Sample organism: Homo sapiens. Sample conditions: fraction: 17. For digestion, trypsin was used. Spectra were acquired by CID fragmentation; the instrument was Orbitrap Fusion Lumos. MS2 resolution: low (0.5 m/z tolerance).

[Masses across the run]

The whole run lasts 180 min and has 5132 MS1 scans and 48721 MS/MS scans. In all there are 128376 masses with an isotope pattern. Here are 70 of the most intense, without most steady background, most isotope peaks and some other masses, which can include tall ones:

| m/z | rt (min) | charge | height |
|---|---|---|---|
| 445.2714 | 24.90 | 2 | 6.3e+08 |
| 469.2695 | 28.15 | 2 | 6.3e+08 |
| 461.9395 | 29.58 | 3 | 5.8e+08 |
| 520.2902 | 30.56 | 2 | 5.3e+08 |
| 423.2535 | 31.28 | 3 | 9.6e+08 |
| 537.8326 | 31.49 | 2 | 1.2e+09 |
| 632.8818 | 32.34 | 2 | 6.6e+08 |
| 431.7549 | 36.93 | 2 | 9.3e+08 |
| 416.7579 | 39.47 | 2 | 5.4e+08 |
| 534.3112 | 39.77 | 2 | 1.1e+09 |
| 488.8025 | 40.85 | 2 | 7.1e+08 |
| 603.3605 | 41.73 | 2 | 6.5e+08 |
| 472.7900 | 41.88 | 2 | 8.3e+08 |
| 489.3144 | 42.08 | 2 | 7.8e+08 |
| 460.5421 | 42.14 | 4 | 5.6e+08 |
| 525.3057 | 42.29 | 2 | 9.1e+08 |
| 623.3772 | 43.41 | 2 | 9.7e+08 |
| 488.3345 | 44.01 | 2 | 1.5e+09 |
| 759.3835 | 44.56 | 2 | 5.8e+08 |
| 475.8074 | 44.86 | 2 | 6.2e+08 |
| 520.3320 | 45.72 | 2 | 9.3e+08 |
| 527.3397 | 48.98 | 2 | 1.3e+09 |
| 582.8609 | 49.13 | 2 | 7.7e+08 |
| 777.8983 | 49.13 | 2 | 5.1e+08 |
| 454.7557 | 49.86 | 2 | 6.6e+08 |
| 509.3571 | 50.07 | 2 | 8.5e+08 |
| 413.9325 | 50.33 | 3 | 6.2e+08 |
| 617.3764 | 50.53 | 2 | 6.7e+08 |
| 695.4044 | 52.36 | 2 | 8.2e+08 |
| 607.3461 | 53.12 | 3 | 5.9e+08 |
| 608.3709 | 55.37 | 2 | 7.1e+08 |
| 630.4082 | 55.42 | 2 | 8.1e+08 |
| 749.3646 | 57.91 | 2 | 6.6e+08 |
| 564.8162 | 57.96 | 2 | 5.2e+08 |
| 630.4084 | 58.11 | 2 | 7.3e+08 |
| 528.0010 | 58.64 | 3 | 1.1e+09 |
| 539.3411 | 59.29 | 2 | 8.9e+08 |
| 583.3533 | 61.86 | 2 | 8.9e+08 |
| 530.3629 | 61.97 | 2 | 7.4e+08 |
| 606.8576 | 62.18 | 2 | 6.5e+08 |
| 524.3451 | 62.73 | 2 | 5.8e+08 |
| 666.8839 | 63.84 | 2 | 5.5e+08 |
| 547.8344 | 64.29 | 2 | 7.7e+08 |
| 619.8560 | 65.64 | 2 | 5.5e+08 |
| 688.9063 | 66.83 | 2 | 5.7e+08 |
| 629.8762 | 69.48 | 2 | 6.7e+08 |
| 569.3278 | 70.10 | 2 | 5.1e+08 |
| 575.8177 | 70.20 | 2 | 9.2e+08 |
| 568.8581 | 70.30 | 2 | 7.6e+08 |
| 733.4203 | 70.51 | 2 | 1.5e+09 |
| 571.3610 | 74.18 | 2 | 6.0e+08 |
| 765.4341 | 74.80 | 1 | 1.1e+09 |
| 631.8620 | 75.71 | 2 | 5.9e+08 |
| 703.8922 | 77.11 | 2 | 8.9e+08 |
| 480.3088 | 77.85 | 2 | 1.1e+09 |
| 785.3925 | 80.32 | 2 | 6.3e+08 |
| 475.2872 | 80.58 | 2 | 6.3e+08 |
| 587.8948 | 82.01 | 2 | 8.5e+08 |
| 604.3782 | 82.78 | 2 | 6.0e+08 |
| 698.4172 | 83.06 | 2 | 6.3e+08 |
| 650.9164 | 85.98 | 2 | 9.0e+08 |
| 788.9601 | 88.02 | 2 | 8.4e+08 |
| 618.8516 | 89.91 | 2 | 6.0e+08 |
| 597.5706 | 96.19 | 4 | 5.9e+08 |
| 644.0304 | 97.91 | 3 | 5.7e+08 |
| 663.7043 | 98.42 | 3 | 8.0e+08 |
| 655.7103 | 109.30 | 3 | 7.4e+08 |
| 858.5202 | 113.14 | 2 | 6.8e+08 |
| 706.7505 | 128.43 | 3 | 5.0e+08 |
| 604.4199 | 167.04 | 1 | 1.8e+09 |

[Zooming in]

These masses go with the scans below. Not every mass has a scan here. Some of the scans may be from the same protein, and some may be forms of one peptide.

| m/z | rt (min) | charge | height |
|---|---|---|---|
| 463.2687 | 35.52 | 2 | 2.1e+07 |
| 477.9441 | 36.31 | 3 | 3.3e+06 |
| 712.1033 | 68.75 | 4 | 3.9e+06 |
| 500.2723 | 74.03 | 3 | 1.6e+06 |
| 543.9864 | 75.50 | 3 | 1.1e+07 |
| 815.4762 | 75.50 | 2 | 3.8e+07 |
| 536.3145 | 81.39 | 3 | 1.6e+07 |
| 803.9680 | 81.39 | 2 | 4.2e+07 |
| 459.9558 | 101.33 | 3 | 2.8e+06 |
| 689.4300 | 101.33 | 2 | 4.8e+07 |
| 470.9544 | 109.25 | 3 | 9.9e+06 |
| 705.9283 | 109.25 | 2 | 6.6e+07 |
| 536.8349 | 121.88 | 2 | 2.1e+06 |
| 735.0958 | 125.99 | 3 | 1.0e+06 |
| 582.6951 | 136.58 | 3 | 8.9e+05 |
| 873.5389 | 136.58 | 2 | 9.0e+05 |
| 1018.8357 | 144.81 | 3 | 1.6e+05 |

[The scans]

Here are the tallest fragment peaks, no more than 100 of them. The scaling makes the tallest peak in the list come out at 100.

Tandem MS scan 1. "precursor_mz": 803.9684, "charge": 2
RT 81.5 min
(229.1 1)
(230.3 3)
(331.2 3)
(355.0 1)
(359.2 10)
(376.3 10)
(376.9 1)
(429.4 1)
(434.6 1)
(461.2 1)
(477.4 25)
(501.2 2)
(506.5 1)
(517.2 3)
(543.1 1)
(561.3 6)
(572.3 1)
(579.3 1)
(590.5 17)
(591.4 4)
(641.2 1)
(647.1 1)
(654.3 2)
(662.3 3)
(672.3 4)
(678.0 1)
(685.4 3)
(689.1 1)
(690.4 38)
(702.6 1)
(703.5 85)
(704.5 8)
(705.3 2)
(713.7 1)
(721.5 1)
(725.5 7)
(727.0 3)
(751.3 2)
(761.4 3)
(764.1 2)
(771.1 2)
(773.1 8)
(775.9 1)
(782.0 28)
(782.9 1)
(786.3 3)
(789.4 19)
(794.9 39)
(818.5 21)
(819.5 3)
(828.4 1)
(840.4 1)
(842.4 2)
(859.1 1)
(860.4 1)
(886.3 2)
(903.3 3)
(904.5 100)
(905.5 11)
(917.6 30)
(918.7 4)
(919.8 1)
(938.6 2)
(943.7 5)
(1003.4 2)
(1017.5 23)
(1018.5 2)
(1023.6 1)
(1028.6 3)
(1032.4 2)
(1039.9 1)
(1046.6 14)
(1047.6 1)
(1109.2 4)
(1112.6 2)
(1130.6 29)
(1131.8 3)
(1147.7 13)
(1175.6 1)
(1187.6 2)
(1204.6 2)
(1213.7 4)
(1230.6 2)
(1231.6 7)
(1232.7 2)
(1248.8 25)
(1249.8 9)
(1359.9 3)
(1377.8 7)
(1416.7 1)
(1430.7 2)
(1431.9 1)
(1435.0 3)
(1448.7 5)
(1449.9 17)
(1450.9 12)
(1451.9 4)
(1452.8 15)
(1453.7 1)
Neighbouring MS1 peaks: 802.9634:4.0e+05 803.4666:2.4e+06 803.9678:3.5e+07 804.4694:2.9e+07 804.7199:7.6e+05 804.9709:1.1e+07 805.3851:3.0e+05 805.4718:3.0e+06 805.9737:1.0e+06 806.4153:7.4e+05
Putative peptide: [+229.1629]-ETTEVDLLTK[+229.1629]
Match confidence: 99%
Competing matches: none
Peak assignments: 376.3: y1 | 477.4: y2 | 590.5: y3 | 703.5: y4 | 818.5: y5 | 917.6: y6 | 1046.6: y7 | 1147.7: y8 | 1248.8: y9 | 359.2: b1 | 561.3: b3 | 690.4: b4 | 789.4: b5 | 904.5: b6 | 1017.5: b7 | 1130.6: b8 | 1231.6: b9 | 685.4: y4-H2O | 1028.6: y7-H2O | 672.3: b4-H2O | 1112.6: b8-H2O | 1213.7: b9-H2O | 331.2: a1 | 662.3: a4 | 761.4: a5 | 794.9: prec-H2O(2+) | 591.4: y3 iso1 | 704.5: y4 iso1 | 819.5: y5 iso1 | 905.5: b6 iso1 | 918.7: y6 iso1 | 1018.5: b7 iso1 | 1047.6: y7 iso1 | 1131.8: b8 iso1 | 1232.7: b9 iso1 | 1249.8: y9 iso1

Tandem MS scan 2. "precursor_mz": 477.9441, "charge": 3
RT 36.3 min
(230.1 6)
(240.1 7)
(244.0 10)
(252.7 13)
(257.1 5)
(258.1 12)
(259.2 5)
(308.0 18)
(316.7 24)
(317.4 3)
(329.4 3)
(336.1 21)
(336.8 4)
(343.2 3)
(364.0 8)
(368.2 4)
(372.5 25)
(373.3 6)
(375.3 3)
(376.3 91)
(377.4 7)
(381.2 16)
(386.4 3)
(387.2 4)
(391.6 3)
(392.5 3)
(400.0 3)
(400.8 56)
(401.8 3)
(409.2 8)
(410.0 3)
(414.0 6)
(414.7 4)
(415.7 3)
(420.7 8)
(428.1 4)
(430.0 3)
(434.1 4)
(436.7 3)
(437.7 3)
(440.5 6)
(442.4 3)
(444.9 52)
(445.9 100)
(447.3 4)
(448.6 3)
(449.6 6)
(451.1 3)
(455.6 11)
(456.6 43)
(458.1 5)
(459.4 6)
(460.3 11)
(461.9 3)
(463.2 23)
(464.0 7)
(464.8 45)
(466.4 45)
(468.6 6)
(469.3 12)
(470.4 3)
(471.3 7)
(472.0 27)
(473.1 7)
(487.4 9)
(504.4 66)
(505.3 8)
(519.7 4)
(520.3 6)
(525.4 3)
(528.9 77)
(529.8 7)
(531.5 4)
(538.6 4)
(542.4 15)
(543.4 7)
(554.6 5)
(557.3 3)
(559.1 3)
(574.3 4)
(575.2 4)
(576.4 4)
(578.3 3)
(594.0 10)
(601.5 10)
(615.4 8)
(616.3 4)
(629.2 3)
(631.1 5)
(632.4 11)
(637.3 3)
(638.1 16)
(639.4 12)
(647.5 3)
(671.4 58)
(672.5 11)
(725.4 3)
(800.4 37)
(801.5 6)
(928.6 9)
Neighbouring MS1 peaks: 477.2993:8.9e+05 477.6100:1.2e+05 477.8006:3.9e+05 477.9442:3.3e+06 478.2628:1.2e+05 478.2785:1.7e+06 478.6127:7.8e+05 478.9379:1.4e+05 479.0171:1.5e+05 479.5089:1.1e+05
Putative peptide: [+229.1629]-LQAEEQQK[+229.1629]
Match confidence: 99%
Competing matches: none
Peak assignments: 376.3: y1 | 504.4: y2 | 252.7: y2(2+) | 632.4: y3 | 316.7: y3(2+) | 381.2: y4(2+) | 445.9: y5(2+) | 343.2: b1 | 471.3: b2 | 542.4: b3 | 671.4: b4 | 336.1: b4(2+) | 800.4: b5 | 400.8: b5(2+) | 928.6: b6 | 464.8: b6(2+) | 528.9: b7(2+) | 487.4: y2-NH3 | 372.5: y4-H2O(2+) | 525.4: b3-NH3 | 472.0: prec-H2O(3+) | 377.4: y1 iso1 | 505.3: y2 iso1 | 543.4: b3 iso1 | 672.5: b4 iso1 | 801.5: b5 iso1

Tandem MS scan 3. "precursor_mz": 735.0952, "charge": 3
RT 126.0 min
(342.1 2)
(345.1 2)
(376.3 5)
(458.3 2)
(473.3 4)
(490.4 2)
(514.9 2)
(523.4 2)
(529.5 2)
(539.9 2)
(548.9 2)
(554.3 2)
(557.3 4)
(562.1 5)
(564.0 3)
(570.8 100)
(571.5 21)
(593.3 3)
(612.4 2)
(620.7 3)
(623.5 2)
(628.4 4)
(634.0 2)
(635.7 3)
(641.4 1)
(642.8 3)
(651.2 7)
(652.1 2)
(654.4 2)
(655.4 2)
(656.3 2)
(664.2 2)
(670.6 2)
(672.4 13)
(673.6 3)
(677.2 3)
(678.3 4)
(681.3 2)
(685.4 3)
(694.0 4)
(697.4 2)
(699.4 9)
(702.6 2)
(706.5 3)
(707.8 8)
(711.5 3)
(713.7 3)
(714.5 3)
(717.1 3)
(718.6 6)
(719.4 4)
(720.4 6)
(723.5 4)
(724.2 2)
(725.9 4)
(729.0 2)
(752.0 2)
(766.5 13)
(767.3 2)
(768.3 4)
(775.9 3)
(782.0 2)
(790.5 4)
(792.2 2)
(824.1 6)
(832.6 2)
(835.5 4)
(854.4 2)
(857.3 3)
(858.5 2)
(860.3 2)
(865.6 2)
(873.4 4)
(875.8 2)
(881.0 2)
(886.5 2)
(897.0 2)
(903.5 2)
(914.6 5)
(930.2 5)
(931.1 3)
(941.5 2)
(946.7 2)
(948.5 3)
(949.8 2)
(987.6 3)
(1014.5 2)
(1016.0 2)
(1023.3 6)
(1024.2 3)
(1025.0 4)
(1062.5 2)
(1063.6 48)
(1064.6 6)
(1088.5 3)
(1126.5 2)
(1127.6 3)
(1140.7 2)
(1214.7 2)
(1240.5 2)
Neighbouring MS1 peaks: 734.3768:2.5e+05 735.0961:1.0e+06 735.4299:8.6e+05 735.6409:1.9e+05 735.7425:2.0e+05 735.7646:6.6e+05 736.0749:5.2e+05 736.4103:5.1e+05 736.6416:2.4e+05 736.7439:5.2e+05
Putative peptide: [+229.1629]-DLVDYLDPLTTVRPK[+229.1629]
Match confidence: 99%
Competing matches: none
Peak assignments: 376.3: y1 | 473.3: y2 | 570.8: y8(2+) | 766.5: y11(2+) | 824.1: y12(2+) | 930.2: y14(2+) | 557.3: b3 | 672.4: b4 | 835.5: b5 | 948.5: b6 | 1063.6: b7 | 914.6: b14(2+) | 612.4: y3-NH3 | 711.5: y4-NH3 | 654.4: b4-H2O | 1064.6: b7 iso1

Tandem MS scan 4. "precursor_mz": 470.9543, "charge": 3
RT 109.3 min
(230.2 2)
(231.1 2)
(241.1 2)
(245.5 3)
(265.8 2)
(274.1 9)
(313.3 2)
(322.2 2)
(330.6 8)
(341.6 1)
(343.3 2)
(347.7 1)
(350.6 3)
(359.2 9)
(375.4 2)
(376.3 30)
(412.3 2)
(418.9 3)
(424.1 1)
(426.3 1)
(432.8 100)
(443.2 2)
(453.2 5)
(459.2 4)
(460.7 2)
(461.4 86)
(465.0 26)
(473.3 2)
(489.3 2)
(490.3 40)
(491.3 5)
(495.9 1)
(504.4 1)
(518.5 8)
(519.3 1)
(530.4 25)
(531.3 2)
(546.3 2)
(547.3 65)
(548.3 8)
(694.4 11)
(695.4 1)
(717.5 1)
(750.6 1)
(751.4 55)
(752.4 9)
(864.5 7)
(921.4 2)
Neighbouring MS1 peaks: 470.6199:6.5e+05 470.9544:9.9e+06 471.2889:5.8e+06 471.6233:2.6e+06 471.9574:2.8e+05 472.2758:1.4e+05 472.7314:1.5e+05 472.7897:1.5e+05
Putative peptide: [+229.1629]-FAVFGLGNK[+229.1629]
Match confidence: 99%
Competing matches: none
Peak assignments: 376.3: y1 | 490.3: y2 | 330.6: y4(2+) | 694.4: b4 | 751.4: b5 | 461.4: b7(2+) | 530.4: y3-NH3 | 274.1: y3(2+) or b3(2+) | 359.2: y5(2+) or y1-NH3 | 432.8: y6(2+) or b6(2+) | 547.3: y3 or b3 | 465.0: prec-H2O(3+) | 491.3: y2 iso1 | 531.3: y3-NH3 iso1 | 695.4: b4 iso1 | 752.4: b5 iso1

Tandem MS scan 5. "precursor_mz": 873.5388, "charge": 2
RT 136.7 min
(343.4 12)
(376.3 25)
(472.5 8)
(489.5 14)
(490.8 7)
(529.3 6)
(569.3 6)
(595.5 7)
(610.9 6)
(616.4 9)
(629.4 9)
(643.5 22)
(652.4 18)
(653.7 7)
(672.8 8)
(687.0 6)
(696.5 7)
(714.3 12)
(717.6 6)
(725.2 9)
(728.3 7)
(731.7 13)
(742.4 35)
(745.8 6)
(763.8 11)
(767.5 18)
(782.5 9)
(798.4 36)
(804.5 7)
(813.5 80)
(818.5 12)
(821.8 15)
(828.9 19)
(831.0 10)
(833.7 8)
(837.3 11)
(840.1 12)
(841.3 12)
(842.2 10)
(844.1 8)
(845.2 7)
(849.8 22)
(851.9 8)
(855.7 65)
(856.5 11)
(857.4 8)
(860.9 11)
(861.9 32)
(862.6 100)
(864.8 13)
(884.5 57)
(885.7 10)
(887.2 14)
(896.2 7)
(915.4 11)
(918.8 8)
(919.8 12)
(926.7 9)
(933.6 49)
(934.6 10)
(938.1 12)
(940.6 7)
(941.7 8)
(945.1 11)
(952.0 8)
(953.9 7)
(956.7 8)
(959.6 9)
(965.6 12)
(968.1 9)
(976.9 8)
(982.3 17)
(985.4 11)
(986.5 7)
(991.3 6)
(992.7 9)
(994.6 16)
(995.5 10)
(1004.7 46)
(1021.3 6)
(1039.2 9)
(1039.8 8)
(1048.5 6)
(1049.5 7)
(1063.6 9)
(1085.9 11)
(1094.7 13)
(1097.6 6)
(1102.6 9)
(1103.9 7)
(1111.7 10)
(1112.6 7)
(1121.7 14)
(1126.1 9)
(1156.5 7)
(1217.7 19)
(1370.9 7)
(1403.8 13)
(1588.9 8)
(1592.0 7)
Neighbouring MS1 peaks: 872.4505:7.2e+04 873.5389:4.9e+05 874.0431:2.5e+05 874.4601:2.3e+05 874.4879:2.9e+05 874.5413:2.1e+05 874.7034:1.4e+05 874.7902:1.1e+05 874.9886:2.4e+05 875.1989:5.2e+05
Putative peptide: [+229.1629]-LWNVAAPLYLK[+229.1629]
Match confidence: 99%
Competing matches: none
Peak assignments: 376.3: y1 | 489.5: y2 | 652.4: y3 | 862.6: y5 | 933.6: y6 | 1004.7: y7 | 1217.7: y9 | 1403.8: y10 | 343.4: b1 | 529.3: b2 | 643.5: b3 | 742.4: b4 | 813.5: b5 | 884.5: b6 | 1094.7: b8 | 1370.9: b10 | 864.8: prec-H2O(2+) | 885.7: b6 iso1 | 934.6: y6 iso1

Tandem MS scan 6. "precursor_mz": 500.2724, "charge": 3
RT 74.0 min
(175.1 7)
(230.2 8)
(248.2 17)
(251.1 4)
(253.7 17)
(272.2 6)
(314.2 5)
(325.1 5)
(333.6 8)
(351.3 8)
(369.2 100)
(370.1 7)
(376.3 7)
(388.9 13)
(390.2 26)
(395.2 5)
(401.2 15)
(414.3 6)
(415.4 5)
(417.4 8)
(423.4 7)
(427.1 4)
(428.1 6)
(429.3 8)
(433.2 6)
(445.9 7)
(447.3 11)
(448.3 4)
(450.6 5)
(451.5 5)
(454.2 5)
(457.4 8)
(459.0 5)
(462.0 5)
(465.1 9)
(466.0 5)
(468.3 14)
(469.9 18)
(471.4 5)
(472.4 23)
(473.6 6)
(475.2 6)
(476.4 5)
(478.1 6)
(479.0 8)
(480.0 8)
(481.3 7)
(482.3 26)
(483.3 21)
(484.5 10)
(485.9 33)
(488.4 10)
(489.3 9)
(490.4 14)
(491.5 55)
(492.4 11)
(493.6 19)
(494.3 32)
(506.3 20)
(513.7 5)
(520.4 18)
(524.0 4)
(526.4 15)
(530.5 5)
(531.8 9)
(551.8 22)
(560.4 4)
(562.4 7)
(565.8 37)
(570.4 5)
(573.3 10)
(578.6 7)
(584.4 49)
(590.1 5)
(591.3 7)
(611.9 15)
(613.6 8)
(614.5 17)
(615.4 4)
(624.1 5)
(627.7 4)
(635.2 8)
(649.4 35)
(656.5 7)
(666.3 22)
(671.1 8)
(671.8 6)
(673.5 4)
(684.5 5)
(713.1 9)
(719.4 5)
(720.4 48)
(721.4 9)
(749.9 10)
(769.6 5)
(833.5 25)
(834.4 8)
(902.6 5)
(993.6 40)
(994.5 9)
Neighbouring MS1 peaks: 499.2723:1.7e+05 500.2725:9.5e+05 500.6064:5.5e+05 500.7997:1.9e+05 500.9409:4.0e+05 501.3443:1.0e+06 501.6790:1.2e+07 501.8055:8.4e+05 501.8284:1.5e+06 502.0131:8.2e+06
Putative peptide: [+229.1629]-LFTELC[+57.0215]HPPR
Match confidence: 99%
Competing matches: none
Peak assignments: 175.1: y1 | 272.2: y2 | 369.2: y3 | 506.3: y4 | 253.7: y4(2+) | 666.3: y5 | 333.6: y5(2+) | 390.2: y6(2+) | 490.4: b2 | 720.4: b4 | 833.5: b5 | 993.6: b6 | 565.8: b7(2+) | 614.5: b8(2+) | 472.4: b2-H2O | 573.3: b3-H2O | 494.3: prec-H2O(3+) | 370.1: y3 iso1 | 721.4: b4 iso1 | 834.4: b5 iso1 | 994.5: b6 iso1

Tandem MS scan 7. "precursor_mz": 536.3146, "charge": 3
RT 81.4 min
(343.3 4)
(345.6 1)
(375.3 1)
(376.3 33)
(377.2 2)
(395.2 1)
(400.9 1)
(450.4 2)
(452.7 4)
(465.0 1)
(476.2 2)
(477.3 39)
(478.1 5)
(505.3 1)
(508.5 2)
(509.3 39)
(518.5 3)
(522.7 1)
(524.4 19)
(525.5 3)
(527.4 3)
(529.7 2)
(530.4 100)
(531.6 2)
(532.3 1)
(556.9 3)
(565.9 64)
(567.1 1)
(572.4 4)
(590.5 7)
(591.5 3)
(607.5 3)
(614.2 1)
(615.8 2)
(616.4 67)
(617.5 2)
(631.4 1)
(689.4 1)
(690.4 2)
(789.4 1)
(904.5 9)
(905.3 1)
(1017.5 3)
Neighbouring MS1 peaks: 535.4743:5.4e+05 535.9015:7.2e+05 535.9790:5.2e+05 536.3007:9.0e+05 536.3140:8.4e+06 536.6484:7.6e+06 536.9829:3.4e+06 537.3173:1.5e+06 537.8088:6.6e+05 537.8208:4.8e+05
The same neutral mass as scan 1, at another charge and at about the same time. Shared peaks include scan 1's b5, b6, b7, y1, y2 and y3.
Putative peptide: [+229.1629]-ETTEVDLLTK[+229.1629]
Match confidence: 99%
Competing matches: none
Peak assignments: 376.3: y1 | 477.3: y2 | 590.5: y3 | 789.4: b5 | 904.5: b6 | 452.7: b6(2+) | 1017.5: b7 | 509.3: b7(2+) | 565.9: b8(2+) | 616.4: b9(2+) | 572.4: y3-H2O | 556.9: b8-H2O(2+) | 607.5: b9-H2O(2+) | 530.4: prec-H2O(3+) | 377.2: y1 iso1 | 478.1: y2 iso1 | 591.5: y3 iso1 | 905.3: b6 iso1

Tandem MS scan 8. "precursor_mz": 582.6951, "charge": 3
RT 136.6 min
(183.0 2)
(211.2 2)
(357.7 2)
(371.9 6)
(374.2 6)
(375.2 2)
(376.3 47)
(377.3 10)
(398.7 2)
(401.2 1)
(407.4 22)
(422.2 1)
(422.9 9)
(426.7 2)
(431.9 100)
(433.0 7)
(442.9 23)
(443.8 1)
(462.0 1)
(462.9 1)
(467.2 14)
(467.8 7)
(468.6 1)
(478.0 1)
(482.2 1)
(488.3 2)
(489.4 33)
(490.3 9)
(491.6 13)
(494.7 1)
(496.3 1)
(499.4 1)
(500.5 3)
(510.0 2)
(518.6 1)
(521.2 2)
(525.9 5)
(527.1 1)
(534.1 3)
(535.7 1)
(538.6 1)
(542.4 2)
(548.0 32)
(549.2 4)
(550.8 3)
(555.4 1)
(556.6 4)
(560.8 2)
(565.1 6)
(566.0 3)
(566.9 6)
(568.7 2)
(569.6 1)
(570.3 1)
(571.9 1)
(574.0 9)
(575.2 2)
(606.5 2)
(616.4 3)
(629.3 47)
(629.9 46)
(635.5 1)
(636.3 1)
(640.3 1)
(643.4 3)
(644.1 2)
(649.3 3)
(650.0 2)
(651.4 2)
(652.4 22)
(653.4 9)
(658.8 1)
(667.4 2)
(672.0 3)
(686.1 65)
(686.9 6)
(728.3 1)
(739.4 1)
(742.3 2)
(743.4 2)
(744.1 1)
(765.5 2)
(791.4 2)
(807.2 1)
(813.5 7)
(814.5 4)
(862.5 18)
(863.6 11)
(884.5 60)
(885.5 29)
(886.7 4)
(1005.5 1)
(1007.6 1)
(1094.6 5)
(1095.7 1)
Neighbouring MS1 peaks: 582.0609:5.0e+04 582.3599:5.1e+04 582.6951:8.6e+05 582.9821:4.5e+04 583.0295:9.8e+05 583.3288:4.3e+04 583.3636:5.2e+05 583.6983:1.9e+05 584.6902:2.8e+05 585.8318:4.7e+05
Same neutral mass as scan 5, at another charge and at about the same time. Recurring here: scan 5's b4, b5, b6, b8, y1, y2, y3 and y5.
Putative peptide: [+229.1629]-LWNVAAPLYLK[+229.1629]
Match confidence: 99%
Competing matches: none
Peak assignments: 376.3: y1 | 489.4: y2 | 652.4: y3 | 862.5: y5 | 431.9: y5(2+) | 467.2: y6(2+) | 643.4: b3 | 742.3: b4 | 813.5: b5 | 407.4: b5(2+) | 884.5: b6 | 442.9: b6(2+) | 491.6: b7(2+) | 1094.6: b8 | 548.0: b8(2+) | 629.3: b9(2+) | 686.1: b10(2+) | 422.9: y5-H2O(2+) | 377.3: y1 iso1 | 490.3: y2 iso1 | 653.4: y3 iso1 | 814.5: b5 iso1 | 863.6: y5 iso1 | 885.5: b6 iso1 | 1095.7: b8 iso1

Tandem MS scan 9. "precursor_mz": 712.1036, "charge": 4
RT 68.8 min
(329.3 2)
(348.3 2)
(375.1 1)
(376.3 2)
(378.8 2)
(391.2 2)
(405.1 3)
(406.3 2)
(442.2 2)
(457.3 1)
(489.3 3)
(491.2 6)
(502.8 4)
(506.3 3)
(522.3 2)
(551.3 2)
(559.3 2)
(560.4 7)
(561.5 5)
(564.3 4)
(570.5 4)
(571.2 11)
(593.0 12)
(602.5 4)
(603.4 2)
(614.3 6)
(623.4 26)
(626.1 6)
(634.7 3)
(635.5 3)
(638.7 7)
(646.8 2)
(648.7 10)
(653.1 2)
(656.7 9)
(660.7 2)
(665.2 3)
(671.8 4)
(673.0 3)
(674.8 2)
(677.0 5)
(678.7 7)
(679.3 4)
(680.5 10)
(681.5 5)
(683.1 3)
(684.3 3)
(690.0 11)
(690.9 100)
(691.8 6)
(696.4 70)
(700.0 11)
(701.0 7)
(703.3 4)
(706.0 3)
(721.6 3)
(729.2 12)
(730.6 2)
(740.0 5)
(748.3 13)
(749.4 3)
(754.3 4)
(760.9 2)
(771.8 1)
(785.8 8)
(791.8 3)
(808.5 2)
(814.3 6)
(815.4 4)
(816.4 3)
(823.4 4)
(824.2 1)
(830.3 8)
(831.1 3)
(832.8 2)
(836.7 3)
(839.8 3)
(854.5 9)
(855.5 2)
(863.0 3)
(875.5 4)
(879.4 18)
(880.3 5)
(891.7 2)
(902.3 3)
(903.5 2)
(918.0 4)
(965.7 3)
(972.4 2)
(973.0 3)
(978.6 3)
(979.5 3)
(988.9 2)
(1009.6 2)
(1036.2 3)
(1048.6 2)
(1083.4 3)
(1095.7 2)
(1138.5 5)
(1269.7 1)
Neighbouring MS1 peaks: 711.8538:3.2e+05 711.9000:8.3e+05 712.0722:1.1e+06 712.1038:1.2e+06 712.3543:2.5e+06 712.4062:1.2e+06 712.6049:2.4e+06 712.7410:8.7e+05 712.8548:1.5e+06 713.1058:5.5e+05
Putative peptide: [+229.1629]-EM[+15.9949]PPSDK[+229.1629]TPLHC[+57.0215]VMEVDTER
Match confidence: 99%
Competing matches: none
Peak assignments: 405.1: y3 | 748.3: y6 | 879.4: y7 | 1138.5: y9 | 648.7: y14(3+) | 506.3: b2 | 902.3: b6 | 729.2: b9(2+) | 854.5: b11(2+) | 623.4: b12(3+) | 656.7: b13(3+) | 700.0: b14(3+) or b4 | 749.4: y6 iso1 | 880.3: y7 iso1

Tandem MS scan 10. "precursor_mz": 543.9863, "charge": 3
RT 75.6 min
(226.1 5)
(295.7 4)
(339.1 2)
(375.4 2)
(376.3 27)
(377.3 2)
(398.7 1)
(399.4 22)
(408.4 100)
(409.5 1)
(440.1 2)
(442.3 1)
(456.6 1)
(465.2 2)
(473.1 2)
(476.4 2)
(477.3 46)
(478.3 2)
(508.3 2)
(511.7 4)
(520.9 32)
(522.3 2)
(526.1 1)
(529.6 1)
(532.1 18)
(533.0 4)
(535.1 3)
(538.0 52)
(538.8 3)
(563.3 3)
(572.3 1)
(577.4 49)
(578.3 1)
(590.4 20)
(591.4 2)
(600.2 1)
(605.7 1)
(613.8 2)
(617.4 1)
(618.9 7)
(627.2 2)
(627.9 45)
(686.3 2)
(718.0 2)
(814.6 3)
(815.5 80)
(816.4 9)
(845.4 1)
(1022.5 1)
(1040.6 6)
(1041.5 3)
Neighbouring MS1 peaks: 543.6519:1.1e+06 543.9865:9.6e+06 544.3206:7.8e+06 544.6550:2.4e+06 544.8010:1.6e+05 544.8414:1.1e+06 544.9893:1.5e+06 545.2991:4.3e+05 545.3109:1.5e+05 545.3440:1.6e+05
Putative peptide: [+229.1629]-LVDEEPQLTK[+229.1629]
Match confidence: 99%
Competing matches: none
Peak assignments: 376.3: y1 | 477.3: y2 | 590.4: y3 | 295.7: y3(2+) | 1040.6: b7 | 520.9: b7(2+) | 577.4: b8(2+) | 627.9: b9(2+) | 618.9: b9-H2O(2+) | 399.4: b5-H2O(2+) or y5-H2O(2+) | 408.4: b5(2+) or y5(2+) | 815.5: b5 or y5 | 377.3: y1 iso1 | 478.3: y2 iso1 | 591.4: y3 iso1 | 1041.5: b7 iso1

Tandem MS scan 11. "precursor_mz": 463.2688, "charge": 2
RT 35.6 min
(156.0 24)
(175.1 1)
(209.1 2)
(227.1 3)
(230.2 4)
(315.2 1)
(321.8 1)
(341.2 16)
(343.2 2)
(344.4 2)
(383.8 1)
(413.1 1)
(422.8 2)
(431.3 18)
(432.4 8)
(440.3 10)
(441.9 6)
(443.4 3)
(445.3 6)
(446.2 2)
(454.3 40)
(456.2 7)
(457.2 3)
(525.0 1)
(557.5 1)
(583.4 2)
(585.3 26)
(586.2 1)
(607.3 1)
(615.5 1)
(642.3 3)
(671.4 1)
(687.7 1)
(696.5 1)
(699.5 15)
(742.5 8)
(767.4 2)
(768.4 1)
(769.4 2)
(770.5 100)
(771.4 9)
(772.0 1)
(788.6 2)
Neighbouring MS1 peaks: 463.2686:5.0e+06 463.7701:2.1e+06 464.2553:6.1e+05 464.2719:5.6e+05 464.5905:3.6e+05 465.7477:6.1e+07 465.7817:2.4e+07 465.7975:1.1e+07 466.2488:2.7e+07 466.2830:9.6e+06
Putative peptide: [+229.1629]-LIEGGAH
Match confidence: 99%
Competing matches: none
Peak assignments: 156.0: y1 | 227.1: y2 | 341.2: y4 | 583.4: y6 | 343.2: b1 | 456.2: b2 | 585.3: b3 | 642.3: b4 | 699.5: b5 | 770.5: b6 | 209.1: y2-H2O | 742.5: a6 | 454.3: prec-H2O(2+) | 457.2: b2 iso1 | 586.2: b3 iso1 | 771.4: b6 iso1

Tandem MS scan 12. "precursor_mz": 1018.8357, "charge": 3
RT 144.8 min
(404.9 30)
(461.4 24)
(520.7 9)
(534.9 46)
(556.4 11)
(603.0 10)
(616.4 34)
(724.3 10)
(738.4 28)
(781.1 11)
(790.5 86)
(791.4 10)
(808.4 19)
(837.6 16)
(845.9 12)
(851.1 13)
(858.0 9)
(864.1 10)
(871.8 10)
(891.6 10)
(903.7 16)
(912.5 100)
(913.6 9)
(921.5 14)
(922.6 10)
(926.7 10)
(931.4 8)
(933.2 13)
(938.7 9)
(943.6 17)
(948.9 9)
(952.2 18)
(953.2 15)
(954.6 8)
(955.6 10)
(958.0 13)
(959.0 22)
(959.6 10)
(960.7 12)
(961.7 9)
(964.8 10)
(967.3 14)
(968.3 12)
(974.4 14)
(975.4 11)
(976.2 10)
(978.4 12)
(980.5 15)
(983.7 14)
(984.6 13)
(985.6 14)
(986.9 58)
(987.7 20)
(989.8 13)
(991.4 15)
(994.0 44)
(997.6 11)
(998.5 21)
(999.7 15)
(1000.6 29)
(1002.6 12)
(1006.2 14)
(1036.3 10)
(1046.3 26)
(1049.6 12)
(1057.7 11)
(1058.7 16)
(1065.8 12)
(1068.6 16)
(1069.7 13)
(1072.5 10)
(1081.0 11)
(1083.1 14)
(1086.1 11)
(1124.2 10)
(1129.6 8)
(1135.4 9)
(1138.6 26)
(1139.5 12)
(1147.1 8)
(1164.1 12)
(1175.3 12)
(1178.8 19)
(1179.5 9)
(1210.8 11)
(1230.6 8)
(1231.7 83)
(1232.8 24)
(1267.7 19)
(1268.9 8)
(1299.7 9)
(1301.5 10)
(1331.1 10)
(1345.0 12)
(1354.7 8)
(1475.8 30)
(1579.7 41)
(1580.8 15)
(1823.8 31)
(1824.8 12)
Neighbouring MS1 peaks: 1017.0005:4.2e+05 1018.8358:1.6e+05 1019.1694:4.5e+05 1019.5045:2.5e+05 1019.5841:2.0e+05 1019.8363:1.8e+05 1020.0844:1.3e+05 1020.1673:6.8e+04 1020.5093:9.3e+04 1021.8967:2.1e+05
Putative peptide: [+229.1629]-INVHDIFYPFPQSEGEDELC[+57.0215]FLR
Match confidence: 99%
Competing matches: none
Peak assignments: 1138.6: y9 | 1267.7: y10 | 1354.7: y11 | 1579.7: y13 | 790.5: y13(2+) | 864.1: y14(2+) | 1823.8: y15 | 912.5: y15(2+) | 994.0: y16(2+) | 1124.2: y18(2+) | 1299.7: y21(2+) | 556.4: b3 | 808.4: b5 | 404.9: b5(2+) | 921.5: b6 | 461.4: b6(2+) | 1068.6: b7 | 534.9: b7(2+) | 1231.7: b8 | 616.4: b8(2+) | 1475.8: b10 | 738.4: b10(2+) | 851.1: b12(2+) | 959.0: b14(2+) | 1230.6: b19(2+) | 922.6: b6 iso1 | 1069.7: b7 iso1 | 1139.5: y9 iso1 | 1232.8: b8 iso1 | 1268.9: y10 iso1 | 1580.8: y13 iso1 | 1824.8: y15 iso1

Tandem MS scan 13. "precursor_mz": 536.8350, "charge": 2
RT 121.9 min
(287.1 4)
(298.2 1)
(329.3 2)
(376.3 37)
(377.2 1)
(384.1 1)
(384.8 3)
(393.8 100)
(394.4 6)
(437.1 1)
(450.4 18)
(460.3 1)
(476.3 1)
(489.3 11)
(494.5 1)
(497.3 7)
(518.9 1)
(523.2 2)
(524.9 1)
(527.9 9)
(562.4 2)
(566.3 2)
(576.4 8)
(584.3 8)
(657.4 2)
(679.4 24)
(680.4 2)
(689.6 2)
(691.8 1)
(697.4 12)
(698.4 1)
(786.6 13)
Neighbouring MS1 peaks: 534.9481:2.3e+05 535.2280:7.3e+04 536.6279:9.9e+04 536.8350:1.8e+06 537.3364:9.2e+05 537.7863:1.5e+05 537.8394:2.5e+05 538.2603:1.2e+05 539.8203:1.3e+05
Putative peptide: [+42.0106]-MLPLSIK[+229.1629]
Match confidence: 99%
Competing matches: none
Peak assignments: 376.3: y1 | 489.3: y2 | 576.4: y3 | 786.6: y5 | 393.8: y5(2+) | 450.4: y6(2+) | 287.1: b2 | 497.3: b4 | 584.3: b5 | 697.4: b6 | 384.8: y5-H2O(2+) | 679.4: b6-H2O | 527.9: prec-H2O(2+) | 377.2: y1 iso1 | 680.4: b6-H2O iso1 | 698.4: b6 iso1

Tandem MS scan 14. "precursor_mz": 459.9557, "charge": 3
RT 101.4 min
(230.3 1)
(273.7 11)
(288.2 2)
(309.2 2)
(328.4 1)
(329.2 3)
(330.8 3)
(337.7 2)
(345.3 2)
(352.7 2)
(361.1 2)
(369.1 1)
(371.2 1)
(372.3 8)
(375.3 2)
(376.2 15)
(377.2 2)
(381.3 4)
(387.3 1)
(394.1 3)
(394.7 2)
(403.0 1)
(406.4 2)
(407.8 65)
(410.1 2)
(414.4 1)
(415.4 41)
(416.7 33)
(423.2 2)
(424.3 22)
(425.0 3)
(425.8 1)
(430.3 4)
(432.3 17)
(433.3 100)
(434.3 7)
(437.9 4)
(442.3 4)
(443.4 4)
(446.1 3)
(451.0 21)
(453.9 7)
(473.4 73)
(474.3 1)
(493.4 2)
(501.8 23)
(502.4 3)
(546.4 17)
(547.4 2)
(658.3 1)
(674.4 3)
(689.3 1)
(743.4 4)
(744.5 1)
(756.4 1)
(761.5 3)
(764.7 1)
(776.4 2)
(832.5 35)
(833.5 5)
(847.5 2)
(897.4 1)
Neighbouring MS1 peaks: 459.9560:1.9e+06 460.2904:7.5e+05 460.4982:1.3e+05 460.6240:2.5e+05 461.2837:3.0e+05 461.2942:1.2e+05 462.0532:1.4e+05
Putative peptide: [+229.1629]-SMLLSAIGK[+229.1629]
Match confidence: 99%
Competing matches: none
Peak assignments: 376.2: y1 | 433.3: y2 | 546.4: y3 | 273.7: y3(2+) | 309.2: y4(2+) | 352.7: y5(2+) | 674.4: b4 | 337.7: b4(2+) | 761.5: b5 | 381.3: b5(2+) | 832.5: b6 | 416.7: b6(2+) | 473.4: b7(2+) | 501.8: b8(2+) | 415.4: y2-H2O | 430.3: b2-H2O | 743.4: b5-H2O | 372.3: b5-H2O(2+) | 407.8: b6-H2O(2+) | 377.2: y1 iso1 | 434.3: y2 iso1 | 547.4: y3 iso1 | 744.5: b5-H2O iso1 | 833.5: b6 iso1

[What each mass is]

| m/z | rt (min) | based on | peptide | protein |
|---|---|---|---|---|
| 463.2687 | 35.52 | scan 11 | [+229.1629]-LIEGGAH | POR |
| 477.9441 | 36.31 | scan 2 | [+229.1629]-LQAEEQQK[+229.1629] | VANGL1 |
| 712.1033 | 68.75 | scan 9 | [+229.1629]-EM[+15.9949]PPSDK[+229.1629]TPLHC[+57.0215]VMEVDTER | ABCF2 |
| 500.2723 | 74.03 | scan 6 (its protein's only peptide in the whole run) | [+229.1629]-LFTELC[+57.0215]HPPR | WDFY3 (rests on one peptide) |
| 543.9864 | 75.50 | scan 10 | [+229.1629]-LVDEEPQLTK[+229.1629] | ABCF2 |
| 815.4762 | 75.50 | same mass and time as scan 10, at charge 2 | [+229.1629]-LVDEEPQLTK[+229.1629] | ABCF2 |
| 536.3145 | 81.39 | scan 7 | [+229.1629]-ETTEVDLLTK[+229.1629] | ABCF2 |
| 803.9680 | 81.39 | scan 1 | [+229.1629]-ETTEVDLLTK[+229.1629] | ABCF2 |
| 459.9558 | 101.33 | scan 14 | [+229.1629]-SMLLSAIGK[+229.1629] | ABCF2 |
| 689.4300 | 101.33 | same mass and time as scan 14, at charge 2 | [+229.1629]-SMLLSAIGK[+229.1629] | ABCF2 |
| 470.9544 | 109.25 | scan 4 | [+229.1629]-FAVFGLGNK[+229.1629] | POR |
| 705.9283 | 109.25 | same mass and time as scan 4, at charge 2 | [+229.1629]-FAVFGLGNK[+229.1629] | POR |
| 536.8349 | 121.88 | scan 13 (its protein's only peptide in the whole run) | [+42.0106]-MLPLSIK[+229.1629] | SLC30A7 (rests on one peptide) |
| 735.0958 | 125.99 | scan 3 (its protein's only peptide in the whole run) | [+229.1629]-DLVDYLDPLTTVRPK[+229.1629] | ANKS6 (rests on one peptide) |
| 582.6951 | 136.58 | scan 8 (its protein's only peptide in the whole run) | [+229.1629]-LWNVAAPLYLK[+229.1629] | INTS4 (rests on one peptide) |
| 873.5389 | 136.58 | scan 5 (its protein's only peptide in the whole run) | [+229.1629]-LWNVAAPLYLK[+229.1629] | INTS4 (rests on one peptide) |
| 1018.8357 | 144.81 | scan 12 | [+229.1629]-INVHDIFYPFPQSEGEDELC[+57.0215]FLR | DPP9 |

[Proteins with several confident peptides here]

- Scans 1, 7, 9, 10 and 14: 4 peptides of ATP-binding cassette sub-family F member 2 (ABCF2, Q9UG63). These scans cover residues 49-58, 125-133, 150-169 and 609-618 of its 623 residues.
- Scans 4 and 11: 2 peptides of NADPH--cytochrome P450 reductase (POR, P16435). These scans cover residues 168-176 and 619-625 of its 677 residues.